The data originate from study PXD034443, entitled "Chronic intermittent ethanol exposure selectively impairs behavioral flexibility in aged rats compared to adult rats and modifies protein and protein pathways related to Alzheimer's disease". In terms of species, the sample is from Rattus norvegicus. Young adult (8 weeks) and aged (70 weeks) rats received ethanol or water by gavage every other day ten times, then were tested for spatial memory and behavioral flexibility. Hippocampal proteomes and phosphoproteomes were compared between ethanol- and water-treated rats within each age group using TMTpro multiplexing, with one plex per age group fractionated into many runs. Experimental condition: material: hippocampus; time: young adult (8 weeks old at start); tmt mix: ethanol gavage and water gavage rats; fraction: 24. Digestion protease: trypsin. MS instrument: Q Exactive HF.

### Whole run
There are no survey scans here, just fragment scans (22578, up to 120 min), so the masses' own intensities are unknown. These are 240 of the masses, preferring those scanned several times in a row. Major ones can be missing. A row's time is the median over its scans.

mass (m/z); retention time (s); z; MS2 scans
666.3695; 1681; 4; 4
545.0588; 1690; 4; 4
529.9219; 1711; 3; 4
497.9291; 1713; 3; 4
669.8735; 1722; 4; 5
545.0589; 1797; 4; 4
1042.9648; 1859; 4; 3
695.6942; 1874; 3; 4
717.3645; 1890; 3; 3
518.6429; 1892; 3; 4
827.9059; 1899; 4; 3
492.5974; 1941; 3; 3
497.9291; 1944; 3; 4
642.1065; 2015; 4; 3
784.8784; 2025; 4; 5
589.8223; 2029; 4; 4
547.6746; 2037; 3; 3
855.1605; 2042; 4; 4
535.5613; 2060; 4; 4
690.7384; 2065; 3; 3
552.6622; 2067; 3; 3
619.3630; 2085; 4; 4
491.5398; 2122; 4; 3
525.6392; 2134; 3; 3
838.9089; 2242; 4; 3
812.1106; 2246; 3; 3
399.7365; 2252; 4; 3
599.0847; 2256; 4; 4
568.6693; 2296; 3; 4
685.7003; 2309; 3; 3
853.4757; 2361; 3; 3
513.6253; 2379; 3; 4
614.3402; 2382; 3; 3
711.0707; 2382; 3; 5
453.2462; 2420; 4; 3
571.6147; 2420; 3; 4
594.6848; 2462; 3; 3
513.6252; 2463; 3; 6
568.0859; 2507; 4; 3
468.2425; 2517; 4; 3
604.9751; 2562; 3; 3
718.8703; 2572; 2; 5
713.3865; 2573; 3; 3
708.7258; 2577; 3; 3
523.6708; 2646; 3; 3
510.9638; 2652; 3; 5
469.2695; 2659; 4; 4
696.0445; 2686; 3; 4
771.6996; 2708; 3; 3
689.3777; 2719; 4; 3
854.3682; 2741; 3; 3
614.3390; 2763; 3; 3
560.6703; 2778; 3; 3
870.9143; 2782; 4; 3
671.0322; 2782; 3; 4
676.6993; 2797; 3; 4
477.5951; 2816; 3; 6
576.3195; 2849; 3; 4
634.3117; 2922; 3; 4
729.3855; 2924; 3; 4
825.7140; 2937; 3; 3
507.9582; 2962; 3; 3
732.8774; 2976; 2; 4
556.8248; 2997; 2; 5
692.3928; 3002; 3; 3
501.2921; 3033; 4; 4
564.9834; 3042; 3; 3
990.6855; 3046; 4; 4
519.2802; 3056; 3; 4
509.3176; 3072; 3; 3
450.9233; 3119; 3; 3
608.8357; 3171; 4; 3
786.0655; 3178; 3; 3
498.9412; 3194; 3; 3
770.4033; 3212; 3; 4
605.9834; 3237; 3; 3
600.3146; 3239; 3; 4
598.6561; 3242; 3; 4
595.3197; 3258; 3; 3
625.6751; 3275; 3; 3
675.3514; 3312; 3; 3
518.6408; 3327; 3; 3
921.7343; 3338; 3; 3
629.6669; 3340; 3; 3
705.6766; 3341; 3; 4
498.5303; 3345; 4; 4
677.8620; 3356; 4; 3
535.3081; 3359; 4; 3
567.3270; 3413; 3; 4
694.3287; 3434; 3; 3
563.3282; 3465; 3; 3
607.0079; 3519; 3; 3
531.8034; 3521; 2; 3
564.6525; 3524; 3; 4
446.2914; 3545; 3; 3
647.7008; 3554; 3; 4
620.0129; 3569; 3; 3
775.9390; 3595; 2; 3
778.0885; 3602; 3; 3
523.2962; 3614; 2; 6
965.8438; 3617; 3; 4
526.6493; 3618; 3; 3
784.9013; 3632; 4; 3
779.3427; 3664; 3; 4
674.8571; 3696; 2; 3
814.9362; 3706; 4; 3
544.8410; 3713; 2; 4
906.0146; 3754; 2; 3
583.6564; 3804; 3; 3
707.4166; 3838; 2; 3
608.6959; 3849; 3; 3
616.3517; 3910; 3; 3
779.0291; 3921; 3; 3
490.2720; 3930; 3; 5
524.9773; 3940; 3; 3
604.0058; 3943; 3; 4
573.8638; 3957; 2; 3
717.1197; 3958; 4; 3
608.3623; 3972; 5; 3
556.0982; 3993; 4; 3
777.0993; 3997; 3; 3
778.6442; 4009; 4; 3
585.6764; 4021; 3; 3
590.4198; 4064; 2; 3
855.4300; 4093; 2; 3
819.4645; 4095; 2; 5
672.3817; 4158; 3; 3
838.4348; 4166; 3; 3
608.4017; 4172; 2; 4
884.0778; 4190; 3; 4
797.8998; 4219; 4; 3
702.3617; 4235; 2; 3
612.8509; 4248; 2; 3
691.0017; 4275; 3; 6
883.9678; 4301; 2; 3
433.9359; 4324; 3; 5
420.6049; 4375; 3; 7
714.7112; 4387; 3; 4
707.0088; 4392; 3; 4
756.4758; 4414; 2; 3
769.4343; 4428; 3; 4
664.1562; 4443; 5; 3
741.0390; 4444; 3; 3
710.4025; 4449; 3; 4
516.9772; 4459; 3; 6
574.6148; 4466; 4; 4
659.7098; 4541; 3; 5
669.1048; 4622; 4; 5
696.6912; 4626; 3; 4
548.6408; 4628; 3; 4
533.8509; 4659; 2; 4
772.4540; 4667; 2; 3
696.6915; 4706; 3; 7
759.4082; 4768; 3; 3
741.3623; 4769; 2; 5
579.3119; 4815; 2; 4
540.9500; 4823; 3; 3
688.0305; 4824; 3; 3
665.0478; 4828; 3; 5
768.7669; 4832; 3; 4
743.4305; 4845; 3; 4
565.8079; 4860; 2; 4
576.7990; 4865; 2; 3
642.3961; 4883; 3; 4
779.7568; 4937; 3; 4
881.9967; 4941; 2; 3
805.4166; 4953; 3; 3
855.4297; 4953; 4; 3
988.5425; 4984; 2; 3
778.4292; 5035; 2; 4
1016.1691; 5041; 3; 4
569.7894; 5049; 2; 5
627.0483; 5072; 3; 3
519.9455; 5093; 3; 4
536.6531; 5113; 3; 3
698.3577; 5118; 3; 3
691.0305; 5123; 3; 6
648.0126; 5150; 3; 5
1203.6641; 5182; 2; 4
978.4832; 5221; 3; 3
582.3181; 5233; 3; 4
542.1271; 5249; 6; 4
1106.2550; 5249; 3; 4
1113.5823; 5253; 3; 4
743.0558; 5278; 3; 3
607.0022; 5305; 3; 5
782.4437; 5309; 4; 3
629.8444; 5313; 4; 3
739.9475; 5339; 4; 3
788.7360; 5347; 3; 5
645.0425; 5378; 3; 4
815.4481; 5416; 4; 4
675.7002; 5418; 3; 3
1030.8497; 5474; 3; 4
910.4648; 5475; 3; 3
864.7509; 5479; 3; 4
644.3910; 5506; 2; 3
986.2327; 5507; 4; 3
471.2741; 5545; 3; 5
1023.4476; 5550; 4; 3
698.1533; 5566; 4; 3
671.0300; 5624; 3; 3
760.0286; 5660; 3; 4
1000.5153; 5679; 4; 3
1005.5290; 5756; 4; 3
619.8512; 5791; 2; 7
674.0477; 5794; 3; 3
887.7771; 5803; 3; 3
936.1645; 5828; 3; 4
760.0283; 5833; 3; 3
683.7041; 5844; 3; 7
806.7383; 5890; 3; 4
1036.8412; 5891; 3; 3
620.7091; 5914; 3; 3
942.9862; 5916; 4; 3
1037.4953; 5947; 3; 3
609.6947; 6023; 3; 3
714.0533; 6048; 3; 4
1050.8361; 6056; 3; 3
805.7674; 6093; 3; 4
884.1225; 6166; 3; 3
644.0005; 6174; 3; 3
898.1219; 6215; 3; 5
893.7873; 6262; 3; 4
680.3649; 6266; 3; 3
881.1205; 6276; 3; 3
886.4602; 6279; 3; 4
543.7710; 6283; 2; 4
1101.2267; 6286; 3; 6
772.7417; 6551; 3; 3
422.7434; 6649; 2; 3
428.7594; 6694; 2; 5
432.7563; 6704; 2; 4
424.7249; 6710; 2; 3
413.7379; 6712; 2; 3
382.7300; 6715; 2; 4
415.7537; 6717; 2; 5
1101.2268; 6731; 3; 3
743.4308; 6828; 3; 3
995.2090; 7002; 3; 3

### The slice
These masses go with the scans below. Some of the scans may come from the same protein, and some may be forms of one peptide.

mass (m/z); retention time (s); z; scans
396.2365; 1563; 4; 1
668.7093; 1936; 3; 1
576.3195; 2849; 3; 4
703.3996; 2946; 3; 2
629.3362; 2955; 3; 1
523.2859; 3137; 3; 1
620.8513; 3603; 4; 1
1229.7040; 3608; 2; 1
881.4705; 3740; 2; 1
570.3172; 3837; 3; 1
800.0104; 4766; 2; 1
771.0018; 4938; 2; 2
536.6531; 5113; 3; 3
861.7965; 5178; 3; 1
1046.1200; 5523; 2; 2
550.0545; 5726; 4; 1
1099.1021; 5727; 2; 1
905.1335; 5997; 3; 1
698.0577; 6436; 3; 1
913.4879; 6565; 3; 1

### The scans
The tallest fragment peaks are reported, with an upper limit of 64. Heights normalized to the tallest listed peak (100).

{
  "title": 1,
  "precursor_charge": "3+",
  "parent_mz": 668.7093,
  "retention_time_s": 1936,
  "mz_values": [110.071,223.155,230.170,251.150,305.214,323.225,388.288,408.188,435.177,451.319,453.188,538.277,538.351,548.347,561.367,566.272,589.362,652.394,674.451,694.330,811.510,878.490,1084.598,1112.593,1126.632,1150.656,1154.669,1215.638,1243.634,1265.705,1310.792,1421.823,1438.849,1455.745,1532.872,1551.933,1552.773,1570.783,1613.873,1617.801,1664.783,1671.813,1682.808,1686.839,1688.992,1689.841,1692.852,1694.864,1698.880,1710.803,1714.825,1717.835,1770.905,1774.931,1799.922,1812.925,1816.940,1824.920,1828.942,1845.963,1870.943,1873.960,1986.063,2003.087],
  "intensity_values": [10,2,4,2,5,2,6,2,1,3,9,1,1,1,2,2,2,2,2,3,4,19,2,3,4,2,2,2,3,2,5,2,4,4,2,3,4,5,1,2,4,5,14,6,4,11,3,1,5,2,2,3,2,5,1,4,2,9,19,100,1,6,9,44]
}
Fragment assignments:
- 451.32: y1
- 538.35: y2
- 652.39: y3
- 878.49: y5
- 1310.79: y6
- 1438.85: y7
- 1551.93: y8
- 1688.99: y9
- 453.19: b3
- 566.27: b4
- 694.33: b5
- 1126.63: b6
- 1421.82: y7-NH3
- 435.18: b3-H2O
- 538.28: a4
- 110.07: immonium H
- 305.21: tag ion
Suggested sequence: WEHLQK[TMTpro]PENSK[TMTpro], probability 0.99
Source protein: Sortilin (Sort1, O54861)

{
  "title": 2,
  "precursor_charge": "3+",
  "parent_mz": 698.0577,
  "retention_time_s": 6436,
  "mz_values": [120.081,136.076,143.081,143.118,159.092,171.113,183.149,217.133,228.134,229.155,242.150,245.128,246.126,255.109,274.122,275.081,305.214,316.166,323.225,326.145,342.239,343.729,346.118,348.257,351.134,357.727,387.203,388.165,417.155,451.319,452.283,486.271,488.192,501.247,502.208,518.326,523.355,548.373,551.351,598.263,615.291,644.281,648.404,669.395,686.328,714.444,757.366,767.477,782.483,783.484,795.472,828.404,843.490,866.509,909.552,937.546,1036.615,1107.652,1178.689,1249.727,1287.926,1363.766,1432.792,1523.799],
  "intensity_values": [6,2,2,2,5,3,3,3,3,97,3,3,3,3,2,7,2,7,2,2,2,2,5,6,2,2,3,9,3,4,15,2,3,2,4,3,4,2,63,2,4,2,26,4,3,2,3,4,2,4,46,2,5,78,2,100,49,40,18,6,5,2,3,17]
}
Fragment assignments:
- 229.16: y2
- 342.24: y3
- 452.28: b1
- 551.35: b2
- 648.40: b3
- 795.47: b4
- 866.51: b5
- 937.55: b6
- 1036.62: b7
- 1107.65: b8
- 1178.69: b9
- 1249.73: b10
- 1363.77: b11
- 1523.80: b12
- 523.36: a2
- 767.48: a4
- 909.55: a6
- 143.08: internal AA
- 143.12: internal AV-CO
- 171.11: internal AV
- 217.13: internal PF-CO
- 228.13: internal IN
- 242.15: internal AAV
- 245.13: internal PF
- 246.13: internal C[Carbamidomethyl]I-CO
- 274.12: internal C[Carbamidomethyl]I
- 275.08: internal NC[Carbamidomethyl]
- 316.17: internal PFA
- 346.12: internal ANC[Carbamidomethyl]
- 387.20: internal PFAA
- 388.17: internal NC[Carbamidomethyl]I
- 417.16: internal AANC[Carbamidomethyl]
- 486.27: internal PFAAV
- 501.25: internal C[Carbamidomethyl]INI
- 502.21: internal NC[Carbamidomethyl]IN
- 120.08: immonium F
- 305.21: tag ion
Suggested sequence: [TMTpro]-FVPFAAVAAANC[Carbamidomethyl]INIPL, probability 0.99
Source protein: Sideroflexin-3 (Sfxn3, Q9JHY2) (or a close relative)

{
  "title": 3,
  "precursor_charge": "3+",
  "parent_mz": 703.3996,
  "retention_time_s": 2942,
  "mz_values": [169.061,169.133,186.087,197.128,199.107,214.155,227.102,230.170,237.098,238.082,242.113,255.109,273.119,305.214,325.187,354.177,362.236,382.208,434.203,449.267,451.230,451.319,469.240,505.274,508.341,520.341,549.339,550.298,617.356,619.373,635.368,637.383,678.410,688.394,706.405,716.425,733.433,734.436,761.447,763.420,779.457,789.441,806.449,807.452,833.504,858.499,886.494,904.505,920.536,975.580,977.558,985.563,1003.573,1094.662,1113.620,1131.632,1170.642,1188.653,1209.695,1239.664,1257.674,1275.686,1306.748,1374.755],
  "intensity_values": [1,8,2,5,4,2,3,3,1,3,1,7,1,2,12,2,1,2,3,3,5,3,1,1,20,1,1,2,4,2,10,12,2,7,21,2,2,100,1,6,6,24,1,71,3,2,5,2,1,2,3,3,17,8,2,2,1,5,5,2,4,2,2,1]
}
Fragment assignments:
- 451.32: y1
- 508.34: y2
- 637.38: y3
- 734.44: y4
- 833.50: y5
- 920.54: y6
- 977.56: y7
- 362.24: b1
- 449.27: b2
- 635.37: b4
- 706.41: b5
- 807.45: b6
- 904.51: b7
- 1003.57: b8
- 1131.63: b9
- 1188.65: b10
- 1275.69: b11
- 1374.76: b12
- 619.37: y3-H2O
- 716.43: y4-H2O
- 617.36: b4-H2O
- 688.39: b5-H2O
- 789.44: b6-H2O
- 886.49: b7-H2O
- 985.56: b8-H2O
- 1113.62: b9-H2O
- 1170.64: b10-H2O
- 1257.67: b11-H2O
- 520.34: a3
- 678.41: a5
- 779.46: a6
- 975.58: a8
- 169.13: internal PV-CO
- 186.09: internal QG
- 197.13: internal PV
- 199.11: internal TP
- 227.10: internal PE
- 255.11: internal QGS-H2O
- 273.12: internal QGS
- 325.19: internal PVQ
- 382.21: internal PVQG
- 469.24: internal PVQGS
- 305.21: tag ion
Suggested sequence: [TMTpro]-GSVSATPVQGSVPEGK[TMTpro], probability 0.99
Source protein: ArfGAP with FG repeats 2 (Agfg2, A0A8I6GAX8)

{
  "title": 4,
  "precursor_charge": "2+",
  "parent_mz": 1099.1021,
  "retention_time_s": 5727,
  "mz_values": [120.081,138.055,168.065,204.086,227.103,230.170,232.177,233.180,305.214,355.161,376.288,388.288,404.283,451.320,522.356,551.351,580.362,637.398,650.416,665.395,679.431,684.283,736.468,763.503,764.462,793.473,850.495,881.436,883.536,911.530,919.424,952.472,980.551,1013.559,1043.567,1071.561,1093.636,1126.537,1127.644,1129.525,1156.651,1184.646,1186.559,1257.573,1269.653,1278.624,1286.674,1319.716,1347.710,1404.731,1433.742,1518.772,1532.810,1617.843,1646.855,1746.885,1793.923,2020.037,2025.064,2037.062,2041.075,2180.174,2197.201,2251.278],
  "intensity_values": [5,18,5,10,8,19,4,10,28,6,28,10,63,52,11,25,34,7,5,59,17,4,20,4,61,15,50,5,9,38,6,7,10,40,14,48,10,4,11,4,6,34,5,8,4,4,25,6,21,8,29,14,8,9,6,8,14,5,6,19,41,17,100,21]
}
Fragment assignments:
- 451.32: y1
- 580.36: y2
- 679.43: y3
- 793.47: y4
- 850.50: y5
- 1013.56: y6
- 1286.67: y8
- 1433.74: y9
- 1532.81: y10
- 1646.86: y11
- 1793.92: y12
- 404.28: b1
- 551.35: b2
- 665.40: b3
- 764.46: b4
- 911.53: b5
- 1071.56: b6
- 1184.65: b7
- 1347.71: b8
- 1404.73: b9
- 1518.77: b10
- 1617.84: b11
- 1746.89: b12
- 1269.65: y8-NH3
- 376.29: a1
- 637.40: a3
- 736.47: a4
- 883.54: a5
- 1043.57: a6
- 1156.65: a7
- 1319.72: a8
- 2197.20: precursor
- 120.08: immonium F
- 305.21: tag ion
Suggested sequence: [TMTpro]-VFNVFC[Carbamidomethyl]LYGNVEK[TMTpro], probability 0.99
Source protein: Heterogeneous nuclear ribonucleoprotein L (Hnrnpl, F1LQ48)

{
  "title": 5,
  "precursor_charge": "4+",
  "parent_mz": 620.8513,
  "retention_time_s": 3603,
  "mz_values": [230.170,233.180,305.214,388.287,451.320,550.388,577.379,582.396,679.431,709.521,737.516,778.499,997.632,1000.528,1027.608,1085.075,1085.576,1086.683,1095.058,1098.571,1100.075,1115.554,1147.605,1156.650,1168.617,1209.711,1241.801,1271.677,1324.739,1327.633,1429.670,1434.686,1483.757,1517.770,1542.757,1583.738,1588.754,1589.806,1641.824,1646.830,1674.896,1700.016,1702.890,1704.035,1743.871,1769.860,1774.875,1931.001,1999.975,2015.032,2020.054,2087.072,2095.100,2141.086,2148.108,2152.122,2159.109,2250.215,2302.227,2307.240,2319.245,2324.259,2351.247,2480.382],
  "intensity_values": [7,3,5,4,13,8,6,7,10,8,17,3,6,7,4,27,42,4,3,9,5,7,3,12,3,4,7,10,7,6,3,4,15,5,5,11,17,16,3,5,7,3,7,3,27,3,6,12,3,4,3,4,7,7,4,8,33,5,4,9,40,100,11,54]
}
Fragment assignments:
- 451.32: y1
- 550.39: y2
- 679.43: y3
- 778.50: y4
- 1156.65: y7
- 1271.68: y8
- 1483.76: y10
- 1646.83: y11
- 1743.87: y12
- 737.52: b1
- 997.63: b3
- 1209.71: b5
- 1324.74: b6
- 1589.81: b8
- 1702.89: b9
- 1931.00: b11
- 709.52: a1
- 1674.90: a9
- 2480.38: precursor
- 305.21: tag ion
Suggested sequence: [TMTpro]-K[TMTpro]PYPDDENLVEVK[TMTpro] and a sodium ion in place of a proton (+21.982 Da), position not fixed by the fragments, probability 0.90
Source protein: Aminopeptidase (Npepps, F1M9V7)

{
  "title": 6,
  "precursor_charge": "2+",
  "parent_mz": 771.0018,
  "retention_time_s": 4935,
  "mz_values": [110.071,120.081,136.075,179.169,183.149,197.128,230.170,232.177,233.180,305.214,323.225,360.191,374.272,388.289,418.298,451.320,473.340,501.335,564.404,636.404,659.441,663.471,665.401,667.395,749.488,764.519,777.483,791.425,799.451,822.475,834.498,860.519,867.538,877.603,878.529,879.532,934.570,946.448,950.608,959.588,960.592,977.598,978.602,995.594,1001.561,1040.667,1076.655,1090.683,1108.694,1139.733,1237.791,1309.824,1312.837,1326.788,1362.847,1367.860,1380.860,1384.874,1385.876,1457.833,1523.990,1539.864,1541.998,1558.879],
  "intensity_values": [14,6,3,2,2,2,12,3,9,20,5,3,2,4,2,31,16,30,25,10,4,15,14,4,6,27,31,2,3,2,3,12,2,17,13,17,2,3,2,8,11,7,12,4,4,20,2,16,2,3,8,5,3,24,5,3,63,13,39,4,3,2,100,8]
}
Fragment assignments:
- 451.32: y1
- 564.40: y2
- 663.47: y3
- 764.52: y4
- 877.60: y5
- 1040.67: y6
- 1139.73: y7
- 501.34: b2
- 777.48: b4
- 878.53: b5
- 977.60: b6
- 1090.68: b7
- 860.52: b5-H2O
- 959.59: b6-H2O
- 374.27: a1
- 473.34: a2
- 636.40: a3
- 749.49: a4
- 136.08: immonium Y
- 305.21: tag ion
Suggested sequence: [TMTpro]-PVYLTVLK[TMTpro], probability 0.99
Source protein: Aminopeptidase (Npepps, F1M9V7)

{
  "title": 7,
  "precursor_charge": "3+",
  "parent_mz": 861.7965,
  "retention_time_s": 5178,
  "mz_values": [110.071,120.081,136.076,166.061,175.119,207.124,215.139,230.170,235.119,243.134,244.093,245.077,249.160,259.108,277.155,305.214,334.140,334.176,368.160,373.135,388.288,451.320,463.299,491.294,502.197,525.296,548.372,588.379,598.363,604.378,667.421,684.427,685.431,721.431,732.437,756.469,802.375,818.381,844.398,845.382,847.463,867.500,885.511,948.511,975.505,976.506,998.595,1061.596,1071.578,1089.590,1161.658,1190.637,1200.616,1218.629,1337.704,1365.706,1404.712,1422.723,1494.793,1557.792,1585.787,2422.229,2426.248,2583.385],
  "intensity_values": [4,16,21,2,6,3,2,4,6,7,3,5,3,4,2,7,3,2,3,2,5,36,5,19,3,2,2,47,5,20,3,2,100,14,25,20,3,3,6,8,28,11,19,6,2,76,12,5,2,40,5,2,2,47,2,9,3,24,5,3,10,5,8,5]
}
Fragment assignments:
- 451.32: y1
- 588.38: y2
- 685.43: y3
- 756.47: y4
- 885.51: y5
- 998.60: y6
- 1161.66: y7
- 1494.79: y10
- 491.29: b1
- 604.38: b2
- 732.44: b3
- 847.46: b4
- 976.51: b5
- 1089.59: b6
- 1218.63: b7
- 1365.71: b8
- 1422.72: b9
- 1585.79: b10
- 667.42: y3-H2O
- 867.50: y5-H2O
- 1071.58: b6-H2O
- 1200.62: b7-H2O
- 1404.71: b9-H2O
- 463.30: a1
- 948.51: a5
- 1061.60: a6
- 1190.64: a7
- 1337.70: a8
- 1557.79: a10
- 2583.39: precursor
- 207.12: internal PH-CO
- 215.14: internal EI-CO
- 235.12: internal PH
- 243.13: internal EI
- 244.09: internal QD
- 245.08: internal DE
- 249.16: internal YI-CO
- 277.16: internal YI
- 334.14: internal EFG
- 334.18: internal GYI
- 368.16: internal FGY
- 373.14: internal QDE
- 110.07: immonium H
- 120.08: immonium F
- 136.08: immonium Y
- 305.21: tag ion
Suggested sequence: [TMTpro]-WIQDEIEFGYIEAPHK[TMTpro], probability 0.99
Source protein: Protein-arginine deiminase type-2 (Padi2, P20717)

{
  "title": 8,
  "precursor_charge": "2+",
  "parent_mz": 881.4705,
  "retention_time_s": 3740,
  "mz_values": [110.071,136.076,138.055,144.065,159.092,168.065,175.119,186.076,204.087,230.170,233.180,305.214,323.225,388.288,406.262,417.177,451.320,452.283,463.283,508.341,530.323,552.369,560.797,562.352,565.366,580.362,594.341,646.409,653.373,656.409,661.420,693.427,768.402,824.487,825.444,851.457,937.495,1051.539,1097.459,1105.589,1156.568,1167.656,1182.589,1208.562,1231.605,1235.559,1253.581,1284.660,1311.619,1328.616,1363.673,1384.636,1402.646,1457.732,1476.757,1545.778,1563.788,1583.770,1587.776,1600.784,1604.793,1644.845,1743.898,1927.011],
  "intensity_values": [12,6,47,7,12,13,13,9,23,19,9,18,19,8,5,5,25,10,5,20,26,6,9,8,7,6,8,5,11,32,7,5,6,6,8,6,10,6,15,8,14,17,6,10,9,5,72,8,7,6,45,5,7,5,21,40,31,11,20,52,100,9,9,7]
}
Fragment assignments:
- 451.32: y1
- 580.36: y2
- 825.44: y4
- 452.28: b1
- 565.37: b2
- 693.43: b3
- 937.50: b5
- 1051.54: b6
- 1311.62: b8
- 562.35: y2-H2O
- 305.21: tag ion
Suggested sequence: [TMTpro]-FLQEDNMEK[TMTpro], probability 0.90
Source protein: Cytochrome P450 4X1 (Cyp4x1, Q8K4D6)

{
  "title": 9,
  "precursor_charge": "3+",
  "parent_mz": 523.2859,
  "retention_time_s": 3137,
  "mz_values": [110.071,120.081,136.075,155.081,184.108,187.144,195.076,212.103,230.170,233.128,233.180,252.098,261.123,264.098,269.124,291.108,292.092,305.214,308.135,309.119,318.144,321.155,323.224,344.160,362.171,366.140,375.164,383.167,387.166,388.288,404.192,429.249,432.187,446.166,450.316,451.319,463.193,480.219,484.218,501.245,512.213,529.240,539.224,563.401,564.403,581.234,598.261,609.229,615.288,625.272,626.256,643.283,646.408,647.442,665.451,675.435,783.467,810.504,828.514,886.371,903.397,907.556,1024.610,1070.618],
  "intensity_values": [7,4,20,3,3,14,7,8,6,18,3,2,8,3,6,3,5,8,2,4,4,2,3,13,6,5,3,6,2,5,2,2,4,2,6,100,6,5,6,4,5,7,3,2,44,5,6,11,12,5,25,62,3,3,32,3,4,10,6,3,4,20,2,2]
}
Fragment assignments:
- 451.32: y1
- 564.40: y2
- 665.45: y3
- 828.51: y4
- 212.10: b2
- 383.17: b4
- 480.22: b5
- 643.28: b6
- 903.40: b8
- 647.44: y3-H2O
- 810.50: y4-H2O
- 907.56: y5-H2O
- 1070.62: y6-H2O
- 195.08: b2-NH3
- 308.14: b3-H2O
- 309.12: b3-NH3
- 366.14: b4-NH3
- 463.19: b5-NH3
- 625.27: b6-H2O
- 626.26: b6-NH3
- 886.37: b8-NH3
- 184.11: a2
- 615.29: a6
- 155.08: internal GP
- 233.13: internal PY-CO
- 261.12: internal PY
- 269.12: internal PNG
- 318.14: internal GPY
- 344.16: internal PYT-H2O
- 362.17: internal PYT
- 432.19: internal NGPY
- 529.24: internal PNGPY
- 136.08: immonium Y
- 305.21: tag ion
Suggested sequence: NPNGPYPYTLK[TMTpro], probability 0.99
Source protein: Heterogeneous nuclear ribonucleoprotein L (Hnrnpl, F1LQ48)

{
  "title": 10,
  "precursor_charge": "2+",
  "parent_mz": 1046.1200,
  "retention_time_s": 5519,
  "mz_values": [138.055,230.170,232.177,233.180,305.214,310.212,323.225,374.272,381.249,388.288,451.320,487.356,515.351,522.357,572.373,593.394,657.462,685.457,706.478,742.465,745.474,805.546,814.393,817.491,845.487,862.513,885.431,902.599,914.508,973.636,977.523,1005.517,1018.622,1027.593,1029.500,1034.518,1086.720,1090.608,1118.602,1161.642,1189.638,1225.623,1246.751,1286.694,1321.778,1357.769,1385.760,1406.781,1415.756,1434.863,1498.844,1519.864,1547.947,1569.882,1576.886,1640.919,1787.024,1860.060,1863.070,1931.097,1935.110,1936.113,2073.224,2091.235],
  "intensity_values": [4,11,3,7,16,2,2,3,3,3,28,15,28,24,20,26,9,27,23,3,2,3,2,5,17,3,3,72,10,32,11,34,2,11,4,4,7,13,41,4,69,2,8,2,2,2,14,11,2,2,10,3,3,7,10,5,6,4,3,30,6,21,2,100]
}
Fragment assignments:
- 451.32: y1
- 522.36: y2
- 593.39: y3
- 706.48: y4
- 805.55: y5
- 902.60: y6
- 973.64: y7
- 1086.72: y8
- 1246.75: y9
- 1406.78: y10
- 1519.86: y11
- 1576.89: y12
- 515.35: b2
- 572.37: b3
- 685.46: b4
- 845.49: b5
- 1005.52: b6
- 1118.60: b7
- 1189.64: b8
- 1286.69: b9
- 1385.76: b10
- 1498.84: b11
- 1569.88: b12
- 1640.92: b13
- 374.27: a1
- 487.36: a2
- 657.46: a4
- 817.49: a5
- 977.52: a6
- 1090.61: a7
- 1161.64: a8
- 1357.77: a10
- 2091.24: precursor
- 310.21: internal PVL
- 381.25: internal IAPV
- 305.21: tag ion
Suggested sequence: [TMTpro]-PIGLC[Carbamidomethyl]C[Carbamidomethyl]IAPVLAAK[TMTpro], probability 0.99
Source protein: ES1 protein homolog, mitochondrial (P56571)

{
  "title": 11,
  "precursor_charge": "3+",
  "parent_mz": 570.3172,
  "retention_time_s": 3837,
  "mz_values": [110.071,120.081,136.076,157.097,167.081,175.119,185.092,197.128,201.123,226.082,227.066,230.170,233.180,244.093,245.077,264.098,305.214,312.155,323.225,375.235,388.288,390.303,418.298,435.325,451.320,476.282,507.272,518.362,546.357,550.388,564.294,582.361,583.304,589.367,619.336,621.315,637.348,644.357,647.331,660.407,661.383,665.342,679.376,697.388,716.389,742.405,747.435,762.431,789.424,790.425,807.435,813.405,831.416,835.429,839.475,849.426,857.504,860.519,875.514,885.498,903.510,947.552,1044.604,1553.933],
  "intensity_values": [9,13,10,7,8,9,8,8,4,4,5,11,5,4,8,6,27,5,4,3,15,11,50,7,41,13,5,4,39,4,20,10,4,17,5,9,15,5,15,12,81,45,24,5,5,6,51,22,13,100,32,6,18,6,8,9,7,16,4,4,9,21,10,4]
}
Fragment assignments:
- 175.12: y1
- 375.24: y3
- 476.28: y4
- 589.37: y5
- 660.41: y6
- 747.44: y7
- 860.52: y8
- 947.55: y9
- 1044.60: y10
- 507.27: b2
- 564.29: b3
- 665.34: b4
- 849.43: b6
- 647.33: b4-H2O
- 831.42: b6-H2O
- 637.35: a4
- 305.21: tag ion
Suggested sequence: [TMTpro]-DSGTPSLSALTTVR, probability 0.99
Source protein: Protocadherin gamma-C3 (Pcdhgc3, I6LBX8)

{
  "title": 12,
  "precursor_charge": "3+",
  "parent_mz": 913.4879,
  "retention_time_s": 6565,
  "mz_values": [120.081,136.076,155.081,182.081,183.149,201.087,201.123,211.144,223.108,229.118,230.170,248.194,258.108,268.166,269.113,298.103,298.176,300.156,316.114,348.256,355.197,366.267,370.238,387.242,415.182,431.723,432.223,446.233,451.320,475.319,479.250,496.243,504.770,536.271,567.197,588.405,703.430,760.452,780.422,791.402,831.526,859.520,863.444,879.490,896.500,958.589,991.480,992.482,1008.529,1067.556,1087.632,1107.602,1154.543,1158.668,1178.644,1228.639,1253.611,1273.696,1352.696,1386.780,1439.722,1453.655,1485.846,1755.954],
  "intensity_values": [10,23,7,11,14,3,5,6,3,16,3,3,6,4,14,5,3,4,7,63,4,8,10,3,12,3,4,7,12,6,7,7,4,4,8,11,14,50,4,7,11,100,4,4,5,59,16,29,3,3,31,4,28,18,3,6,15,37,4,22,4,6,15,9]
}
Fragment assignments:
- 182.08: y1
- 269.11: y2
- 479.25: y4
- 536.27: y5
- 1253.61: y11
- 475.32: b2
- 588.41: b3
- 703.43: b4
- 760.45: b5
- 859.52: b6
- 958.59: b7
- 1087.63: b8
- 1158.67: b9
- 1273.70: b10
- 1386.78: b11
- 1485.85: b12
- 831.53: a6
- 155.08: internal GP
- 183.15: internal PI-CO
- 201.09: internal EA
- 201.12: internal IS
- 211.14: internal PI
- 229.12: internal ID
- 258.11: internal QE
- 268.17: internal GPI
- 298.10: internal EAD-H2O
- 298.18: internal PIS
- 300.16: internal VEA
- 316.11: internal EAD
- 355.20: internal GPIS
- 415.18: internal VEAD
- 120.08: immonium F
- 136.08: immonium Y
Suggested sequence: [TMTpro]-GLIDGVVEADLVEALQEFGPISY, probability 0.99
Source protein: Heterogeneous nuclear ribonucleoprotein L (Hnrnpl, F1LQ48)

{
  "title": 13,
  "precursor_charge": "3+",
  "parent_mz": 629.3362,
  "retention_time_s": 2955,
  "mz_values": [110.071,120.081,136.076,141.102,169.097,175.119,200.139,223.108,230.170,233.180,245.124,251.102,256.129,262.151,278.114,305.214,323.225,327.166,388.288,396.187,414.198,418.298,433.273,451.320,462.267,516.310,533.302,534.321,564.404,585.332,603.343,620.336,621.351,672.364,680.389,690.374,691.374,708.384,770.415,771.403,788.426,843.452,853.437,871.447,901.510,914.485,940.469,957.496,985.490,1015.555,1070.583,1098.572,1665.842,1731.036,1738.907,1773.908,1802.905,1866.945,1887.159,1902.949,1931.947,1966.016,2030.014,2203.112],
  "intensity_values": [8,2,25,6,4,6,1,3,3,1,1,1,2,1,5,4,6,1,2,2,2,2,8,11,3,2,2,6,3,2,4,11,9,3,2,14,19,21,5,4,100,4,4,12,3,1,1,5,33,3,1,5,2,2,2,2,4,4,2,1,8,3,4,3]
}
Fragment assignments:
- 175.12: y1
- 262.15: y2
- 462.27: y4
- 533.30: y5
- 620.34: y6
- 691.37: y7
- 788.43: y8
- 901.51: y9
- 1015.56: y10
- 433.27: b1
- 534.32: b2
- 621.35: b3
- 708.38: b4
- 871.45: b5
- 985.49: b6
- 1098.57: b7
- 245.12: y2-NH3
- 770.42: y8-H2O
- 771.40: y8-NH3
- 516.31: b2-H2O
- 603.34: b3-H2O
- 690.37: b4-H2O
- 853.44: b5-H2O
- 680.39: a4
- 843.45: a5
- 957.50: a6
- 1070.58: a7
- 141.10: internal PA-CO
- 169.10: internal PA
- 223.11: internal SY-CO
- 251.10: internal SY
- 256.13: internal PAS
- 278.11: internal YN
- 327.17: internal PASA
- 414.20: internal PASAS
- 136.08: immonium Y
- 305.21: tag ion
Suggested sequence: [TMTpro]-QTSSYNIPASASISR, probability 0.99
Source protein: Plexin-A2 (Plxna2, D3ZWP6)

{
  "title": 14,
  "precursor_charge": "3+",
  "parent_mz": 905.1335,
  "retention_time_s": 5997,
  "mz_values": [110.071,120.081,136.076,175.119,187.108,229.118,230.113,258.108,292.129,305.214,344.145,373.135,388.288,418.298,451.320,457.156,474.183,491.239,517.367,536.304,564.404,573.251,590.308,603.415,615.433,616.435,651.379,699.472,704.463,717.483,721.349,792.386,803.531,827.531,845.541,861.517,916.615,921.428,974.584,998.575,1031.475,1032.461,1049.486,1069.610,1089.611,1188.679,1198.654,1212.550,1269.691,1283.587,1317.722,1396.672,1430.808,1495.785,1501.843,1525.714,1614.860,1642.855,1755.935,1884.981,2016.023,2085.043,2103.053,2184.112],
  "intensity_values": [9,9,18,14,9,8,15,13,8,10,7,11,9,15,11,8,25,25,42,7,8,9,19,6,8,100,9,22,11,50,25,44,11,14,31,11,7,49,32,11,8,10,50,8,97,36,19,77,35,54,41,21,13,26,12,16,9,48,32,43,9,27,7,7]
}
Fragment assignments:
- 175.12: y1
- 491.24: y4
- 590.31: y5
- 721.35: y6
- 792.39: y7
- 921.43: y8
- 1049.49: y9
- 1212.55: y10
- 1283.59: y11
- 1396.67: y12
- 1525.71: y13
- 418.30: b1
- 517.37: b2
- 616.44: b3
- 717.48: b4
- 845.54: b5
- 974.58: b6
- 1089.61: b7
- 1188.68: b8
- 1317.72: b9
- 1430.81: b10
- 1501.84: b11
- 1031.48: y9-H2O
- 1032.46: y9-NH3
- 699.47: b4-H2O
- 827.53: b5-H2O
- 229.12: internal VE
- 230.11: internal TQ
- 258.11: internal QE
- 292.13: internal YQ
- 344.15: internal EDV
- 373.14: internal QED
- 474.18: internal TQED
- 136.08: immonium Y
- 305.21: tag ion
Suggested sequence: [TMTpro]-LVVTQEDVELAYQEAMVNMAR, probability 0.99
Source protein: Selenide, water dikinase 1 (Sephs1, A6JLZ9)

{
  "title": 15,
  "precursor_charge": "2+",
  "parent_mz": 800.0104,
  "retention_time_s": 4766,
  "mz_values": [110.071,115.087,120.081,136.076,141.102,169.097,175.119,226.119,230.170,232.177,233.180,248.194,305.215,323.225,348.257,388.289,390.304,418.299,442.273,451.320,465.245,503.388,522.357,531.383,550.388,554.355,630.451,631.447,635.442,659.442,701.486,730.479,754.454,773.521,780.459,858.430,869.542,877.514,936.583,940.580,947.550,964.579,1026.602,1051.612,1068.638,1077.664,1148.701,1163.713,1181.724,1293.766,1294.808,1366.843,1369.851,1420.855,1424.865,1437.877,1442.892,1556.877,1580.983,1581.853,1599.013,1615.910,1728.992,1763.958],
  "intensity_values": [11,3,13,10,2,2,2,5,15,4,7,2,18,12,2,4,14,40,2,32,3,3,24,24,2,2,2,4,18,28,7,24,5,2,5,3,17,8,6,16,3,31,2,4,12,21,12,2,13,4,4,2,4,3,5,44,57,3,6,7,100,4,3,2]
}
Fragment assignments:
- 451.32: y1
- 522.36: y2
- 635.44: y3
- 869.54: y5
- 940.58: y6
- 1068.64: y7
- 1181.72: y8
- 418.30: b1
- 531.38: b2
- 659.44: b3
- 730.48: b4
- 964.58: b6
- 1077.66: b7
- 1148.70: b8
- 1051.61: y7-NH3
- 947.55: b6-NH3
- 390.30: a1
- 503.39: a2
- 631.45: a3
- 936.58: a6
- 1599.01: precursor
- 136.08: immonium Y
- 305.22: tag ion
Suggested sequence: [TMTpro]-LLQAAYLAK[TMTpro], probability 0.99
Source protein: Plexin-A2 (Plxna2, D3ZWP6)

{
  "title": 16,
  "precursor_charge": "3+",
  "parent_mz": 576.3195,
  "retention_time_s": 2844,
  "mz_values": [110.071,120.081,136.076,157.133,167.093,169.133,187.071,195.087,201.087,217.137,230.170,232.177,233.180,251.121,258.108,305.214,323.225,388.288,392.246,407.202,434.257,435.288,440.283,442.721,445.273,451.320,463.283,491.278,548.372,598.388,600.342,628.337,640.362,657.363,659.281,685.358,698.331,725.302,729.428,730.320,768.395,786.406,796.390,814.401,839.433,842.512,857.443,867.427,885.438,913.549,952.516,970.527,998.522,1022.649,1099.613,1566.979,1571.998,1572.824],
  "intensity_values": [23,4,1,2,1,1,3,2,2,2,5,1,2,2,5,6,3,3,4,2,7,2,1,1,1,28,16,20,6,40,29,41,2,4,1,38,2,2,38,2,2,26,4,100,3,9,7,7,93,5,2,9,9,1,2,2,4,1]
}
Fragment assignments:
- 451.32: y1
- 598.39: y2
- 729.43: y3
- 842.51: y4
- 913.55: y5
- 1099.61: y7
- 434.26: b1
- 491.28: b2
- 628.34: b3
- 685.36: b4
- 814.40: b5
- 885.44: b6
- 998.52: b7
- 796.39: b5-H2O
- 867.43: b6-H2O
- 463.28: a2
- 600.34: a3
- 657.36: a4
- 786.41: a5
- 857.44: a6
- 970.53: a7
- 167.09: internal GH-CO
- 187.07: internal GE
- 195.09: internal GH
- 201.09: internal EA
- 258.11: internal GEA
- 110.07: immonium H
- 120.08: immonium F
- 305.21: tag ion
Suggested sequence: [TMTpro]-EGHGEAIMFK[TMTpro], probability 0.99
Source protein: Protein-arginine deiminase type-2 (Padi2, P20717)

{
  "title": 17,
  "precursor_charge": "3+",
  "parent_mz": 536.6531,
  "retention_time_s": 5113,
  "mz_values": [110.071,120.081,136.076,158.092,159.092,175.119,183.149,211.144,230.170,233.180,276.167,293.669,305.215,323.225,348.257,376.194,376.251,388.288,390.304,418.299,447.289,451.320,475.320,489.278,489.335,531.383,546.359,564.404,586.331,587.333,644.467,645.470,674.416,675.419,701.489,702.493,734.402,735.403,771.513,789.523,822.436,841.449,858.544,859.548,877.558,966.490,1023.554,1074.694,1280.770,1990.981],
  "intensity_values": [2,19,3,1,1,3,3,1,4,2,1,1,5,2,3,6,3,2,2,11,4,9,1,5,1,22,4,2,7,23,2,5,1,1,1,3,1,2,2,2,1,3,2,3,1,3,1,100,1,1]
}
Fragment assignments:
- 175.12: y1
- 376.19: y4
- 489.28: y5
- 586.33: y6
- 293.67: y6^2
- 418.30: b1
- 531.38: b2
- 644.47: b3
- 701.49: b4
- 158.09: y1-NH3
- 390.30: a1
- 120.08: immonium F
- 305.22: tag ion
Suggested sequence: [TMTpro]-ILIGSSFPLSGGR, probability 0.99
Source protein: Protein-arginine deiminase type-2 (Padi2, P20717)

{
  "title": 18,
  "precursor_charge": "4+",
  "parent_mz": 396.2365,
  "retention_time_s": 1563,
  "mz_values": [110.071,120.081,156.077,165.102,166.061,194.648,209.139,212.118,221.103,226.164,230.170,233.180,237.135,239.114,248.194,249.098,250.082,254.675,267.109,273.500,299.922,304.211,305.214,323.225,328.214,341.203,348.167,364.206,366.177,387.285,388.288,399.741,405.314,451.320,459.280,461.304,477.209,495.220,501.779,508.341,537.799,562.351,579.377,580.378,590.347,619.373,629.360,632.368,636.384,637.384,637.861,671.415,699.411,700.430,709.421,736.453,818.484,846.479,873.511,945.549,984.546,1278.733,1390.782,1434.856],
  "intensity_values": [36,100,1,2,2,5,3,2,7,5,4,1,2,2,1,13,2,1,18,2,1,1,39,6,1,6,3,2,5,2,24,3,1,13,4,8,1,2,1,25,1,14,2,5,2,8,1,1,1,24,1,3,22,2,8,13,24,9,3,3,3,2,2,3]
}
Fragment assignments:
- 451.32: y1
- 226.16: y1^2
- 508.34: y2
- 254.68: y2^2
- 637.38: y3
- 736.45: y4
- 873.51: y5
- 501.78: y6^2
- 1434.86: y7
- 580.38: b2
- 709.42: b3
- 846.48: b4
- 945.55: b5
- 537.80: b6^2
- 619.37: y3-H2O
- 984.55: y6-H2O
- 818.48: a4
- 209.14: internal HV-CO
- 237.14: internal HV
- 239.11: internal EH-CO
- 249.10: internal EH-H2O
- 267.11: internal EH
- 348.17: internal EHV-H2O
- 366.18: internal EHV
- 495.22: internal EHVE
- 562.35: internal K[TMTpro]E
- 699.41: internal K[TMTpro]EH
- 110.07: immonium H
- 120.08: immonium F
- 305.21: tag ion
Suggested sequence: FK[TMTpro]EHVEGK[TMTpro], probability 0.99
Source protein: Aminopeptidase (Npepps, F1M9V7)

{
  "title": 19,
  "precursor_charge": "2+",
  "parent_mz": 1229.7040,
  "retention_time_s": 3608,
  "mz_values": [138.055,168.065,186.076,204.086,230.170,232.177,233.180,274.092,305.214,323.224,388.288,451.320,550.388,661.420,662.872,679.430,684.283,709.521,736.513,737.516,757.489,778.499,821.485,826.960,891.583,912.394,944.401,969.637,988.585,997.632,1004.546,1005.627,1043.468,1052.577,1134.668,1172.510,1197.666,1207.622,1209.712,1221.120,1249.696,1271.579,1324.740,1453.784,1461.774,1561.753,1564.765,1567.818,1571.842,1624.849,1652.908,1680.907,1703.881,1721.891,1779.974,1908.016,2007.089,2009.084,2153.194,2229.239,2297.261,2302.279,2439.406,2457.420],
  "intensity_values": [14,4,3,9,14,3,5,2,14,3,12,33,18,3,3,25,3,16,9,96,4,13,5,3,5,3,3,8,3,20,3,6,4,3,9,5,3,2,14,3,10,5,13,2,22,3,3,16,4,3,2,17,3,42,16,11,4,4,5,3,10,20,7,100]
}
Compared with scan 5, the neutral mass is about 21.98 Da lighter. The peaks in common include scan 5's b1, b3, b5, b6, y1, y2, y3 and y4. Moved by the same mass: that scan's b8 to 1567.82, b9 to 1680.91, y7 to 1134.67, y8 to 1249.70, y10 to 1461.77.
Fragment assignments:
- 451.32: y1
- 550.39: y2
- 679.43: y3
- 778.50: y4
- 891.58: y5
- 1005.63: y6
- 1134.67: y7
- 1249.70: y8
- 1461.77: y10
- 1624.85: y11
- 1721.89: y12
- 737.52: b1
- 997.63: b3
- 1209.71: b5
- 1324.74: b6
- 662.87: b6^2
- 1453.78: b7
- 1567.82: b8
- 1680.91: b9
- 1779.97: b10
- 1004.55: b12^2
- 661.42: y3-H2O
- 1703.88: y12-H2O
- 709.52: a1
- 969.64: a3
- 1652.91: a9
- 684.28: internal PDDENL
- 305.21: tag ion
Suggested sequence: [TMTpro]-K[TMTpro]PYPDDENLVEVK[TMTpro], probability 0.99
Source protein: Aminopeptidase (Npepps, F1M9V7)

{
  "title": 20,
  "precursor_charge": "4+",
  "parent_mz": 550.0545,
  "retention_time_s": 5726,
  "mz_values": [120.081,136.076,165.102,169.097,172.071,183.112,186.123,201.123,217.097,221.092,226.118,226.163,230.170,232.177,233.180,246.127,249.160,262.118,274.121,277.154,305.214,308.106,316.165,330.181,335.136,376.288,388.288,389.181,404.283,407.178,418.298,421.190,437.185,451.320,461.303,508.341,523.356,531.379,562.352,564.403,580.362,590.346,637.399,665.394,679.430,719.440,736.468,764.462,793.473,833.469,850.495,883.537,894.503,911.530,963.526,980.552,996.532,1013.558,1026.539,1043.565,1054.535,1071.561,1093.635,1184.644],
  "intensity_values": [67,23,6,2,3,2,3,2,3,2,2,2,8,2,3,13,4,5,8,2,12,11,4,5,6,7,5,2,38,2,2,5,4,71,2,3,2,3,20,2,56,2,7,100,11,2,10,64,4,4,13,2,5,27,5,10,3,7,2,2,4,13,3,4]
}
The same neutral mass as scan 4, at another charge and at about the same time. The peaks in common include scan 4's b6, b7, y1, y2, y3, y4, y5 and y6.
Fragment assignments:
- 451.32: y1
- 226.16: y1^2
- 580.36: y2
- 679.43: y3
- 793.47: y4
- 850.50: y5
- 1013.56: y6
- 404.28: b1
- 665.39: b3
- 764.46: b4
- 911.53: b5
- 1071.56: b6
- 1184.64: b7
- 562.35: y2-H2O
- 833.47: y5-NH3
- 996.53: y6-NH3
- 894.50: b5-NH3
- 1054.54: b6-NH3
- 376.29: a1
- 523.36: a2
- 637.40: a3
- 736.47: a4
- 883.54: a5
- 1043.57: a6
- 172.07: internal GN
- 221.09: internal YG
- 246.13: internal C[Carbamidomethyl]L-CO
- 249.16: internal LY-CO
- 262.12: internal FN
- 274.12: internal C[Carbamidomethyl]L
- 277.15: internal LY
- 308.11: internal FC[Carbamidomethyl]
- 335.14: internal YGN
- 421.19: internal FC[Carbamidomethyl]L
- 437.19: internal C[Carbamidomethyl]LY
- 120.08: immonium F
- 136.08: immonium Y
- 305.21: tag ion
Suggested sequence: [TMTpro]-VFNVFC[Carbamidomethyl]LYGNVEK[TMTpro], probability 0.99
Source protein: Heterogeneous nuclear ribonucleoprotein L (Hnrnpl, F1LQ48)

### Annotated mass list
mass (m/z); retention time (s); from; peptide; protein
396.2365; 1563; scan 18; FK[TMTpro]EHVEGK[TMTpro]; Npepps
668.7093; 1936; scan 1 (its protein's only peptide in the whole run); WEHLQK[TMTpro]PENSK[TMTpro]; Sort1 (rests on one peptide)
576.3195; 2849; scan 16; [TMTpro]-EGHGEAIMFK[TMTpro]; Padi2
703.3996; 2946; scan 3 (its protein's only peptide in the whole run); [TMTpro]-GSVSATPVQGSVPEGK[TMTpro]; Agfg2 (rests on one peptide)
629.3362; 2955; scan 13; [TMTpro]-QTSSYNIPASASISR; Plxna2
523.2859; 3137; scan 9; NPNGPYPYTLK[TMTpro]; Hnrnpl
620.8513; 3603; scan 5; [TMTpro]-K[TMTpro]PYPDDENLVEVK[TMTpro] + a sodium ion in place of a proton (+21.982 Da) (site open); Npepps
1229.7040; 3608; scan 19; [TMTpro]-K[TMTpro]PYPDDENLVEVK[TMTpro]; Npepps
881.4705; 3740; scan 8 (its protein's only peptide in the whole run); [TMTpro]-FLQEDNMEK[TMTpro]; Cyp4x1 (rests on one peptide)
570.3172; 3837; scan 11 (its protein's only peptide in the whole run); [TMTpro]-DSGTPSLSALTTVR; Pcdhgc3 (rests on one peptide)
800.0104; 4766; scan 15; [TMTpro]-LLQAAYLAK[TMTpro]; Plxna2
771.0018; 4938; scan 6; [TMTpro]-PVYLTVLK[TMTpro]; Npepps
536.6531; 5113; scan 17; [TMTpro]-ILIGSSFPLSGGR; Padi2
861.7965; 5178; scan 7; [TMTpro]-WIQDEIEFGYIEAPHK[TMTpro]; Padi2
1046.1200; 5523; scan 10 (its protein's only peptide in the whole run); [TMTpro]-PIGLC[Carbamidomethyl]C[Carbamidomethyl]IAPVLAAK[TMTpro]; ES1 protein homolog, mitochondrial (P56571) (rests on one peptide)
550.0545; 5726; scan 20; [TMTpro]-VFNVFC[Carbamidomethyl]LYGNVEK[TMTpro]; Hnrnpl
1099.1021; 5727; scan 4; [TMTpro]-VFNVFC[Carbamidomethyl]LYGNVEK[TMTpro]; Hnrnpl
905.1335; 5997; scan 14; [TMTpro]-LVVTQEDVELAYQEAMVNMAR; Sephs1
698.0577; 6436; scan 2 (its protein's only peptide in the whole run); [TMTpro]-FVPFAAVAAANC[Carbamidomethyl]INIPL; Sfxn3 (or a close relative) (rests on one peptide)
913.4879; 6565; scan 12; [TMTpro]-GLIDGVVEADLVEALQEFGPISY; Hnrnpl

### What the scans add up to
- Scans 4, 9, 12 and 20: 3 peptides of Heterogeneous nuclear ribonucleoprotein L (Hnrnpl, F1LQ48). These scans cover residues 105-127, 433-445 and 603-613 of its 623 residues.
- Scans 5, 6, 18 and 19: 3 peptides of Aminopeptidase (Npepps, F1M9V7). These scans cover residues 223-235, 730-737 and 747-754 of its 920 residues.
- Scans 7, 16 and 17: 3 peptides of Protein-arginine deiminase type-2 (Padi2, P20717). These scans cover residues 348-363, 429-441 and 507-516 of its 665 residues.
- Scans 13 and 15: 2 peptides of Plexin-A2 (Plxna2, D3ZWP6). These scans cover residues 309-317 and 1601-1615 of its 1894 residues.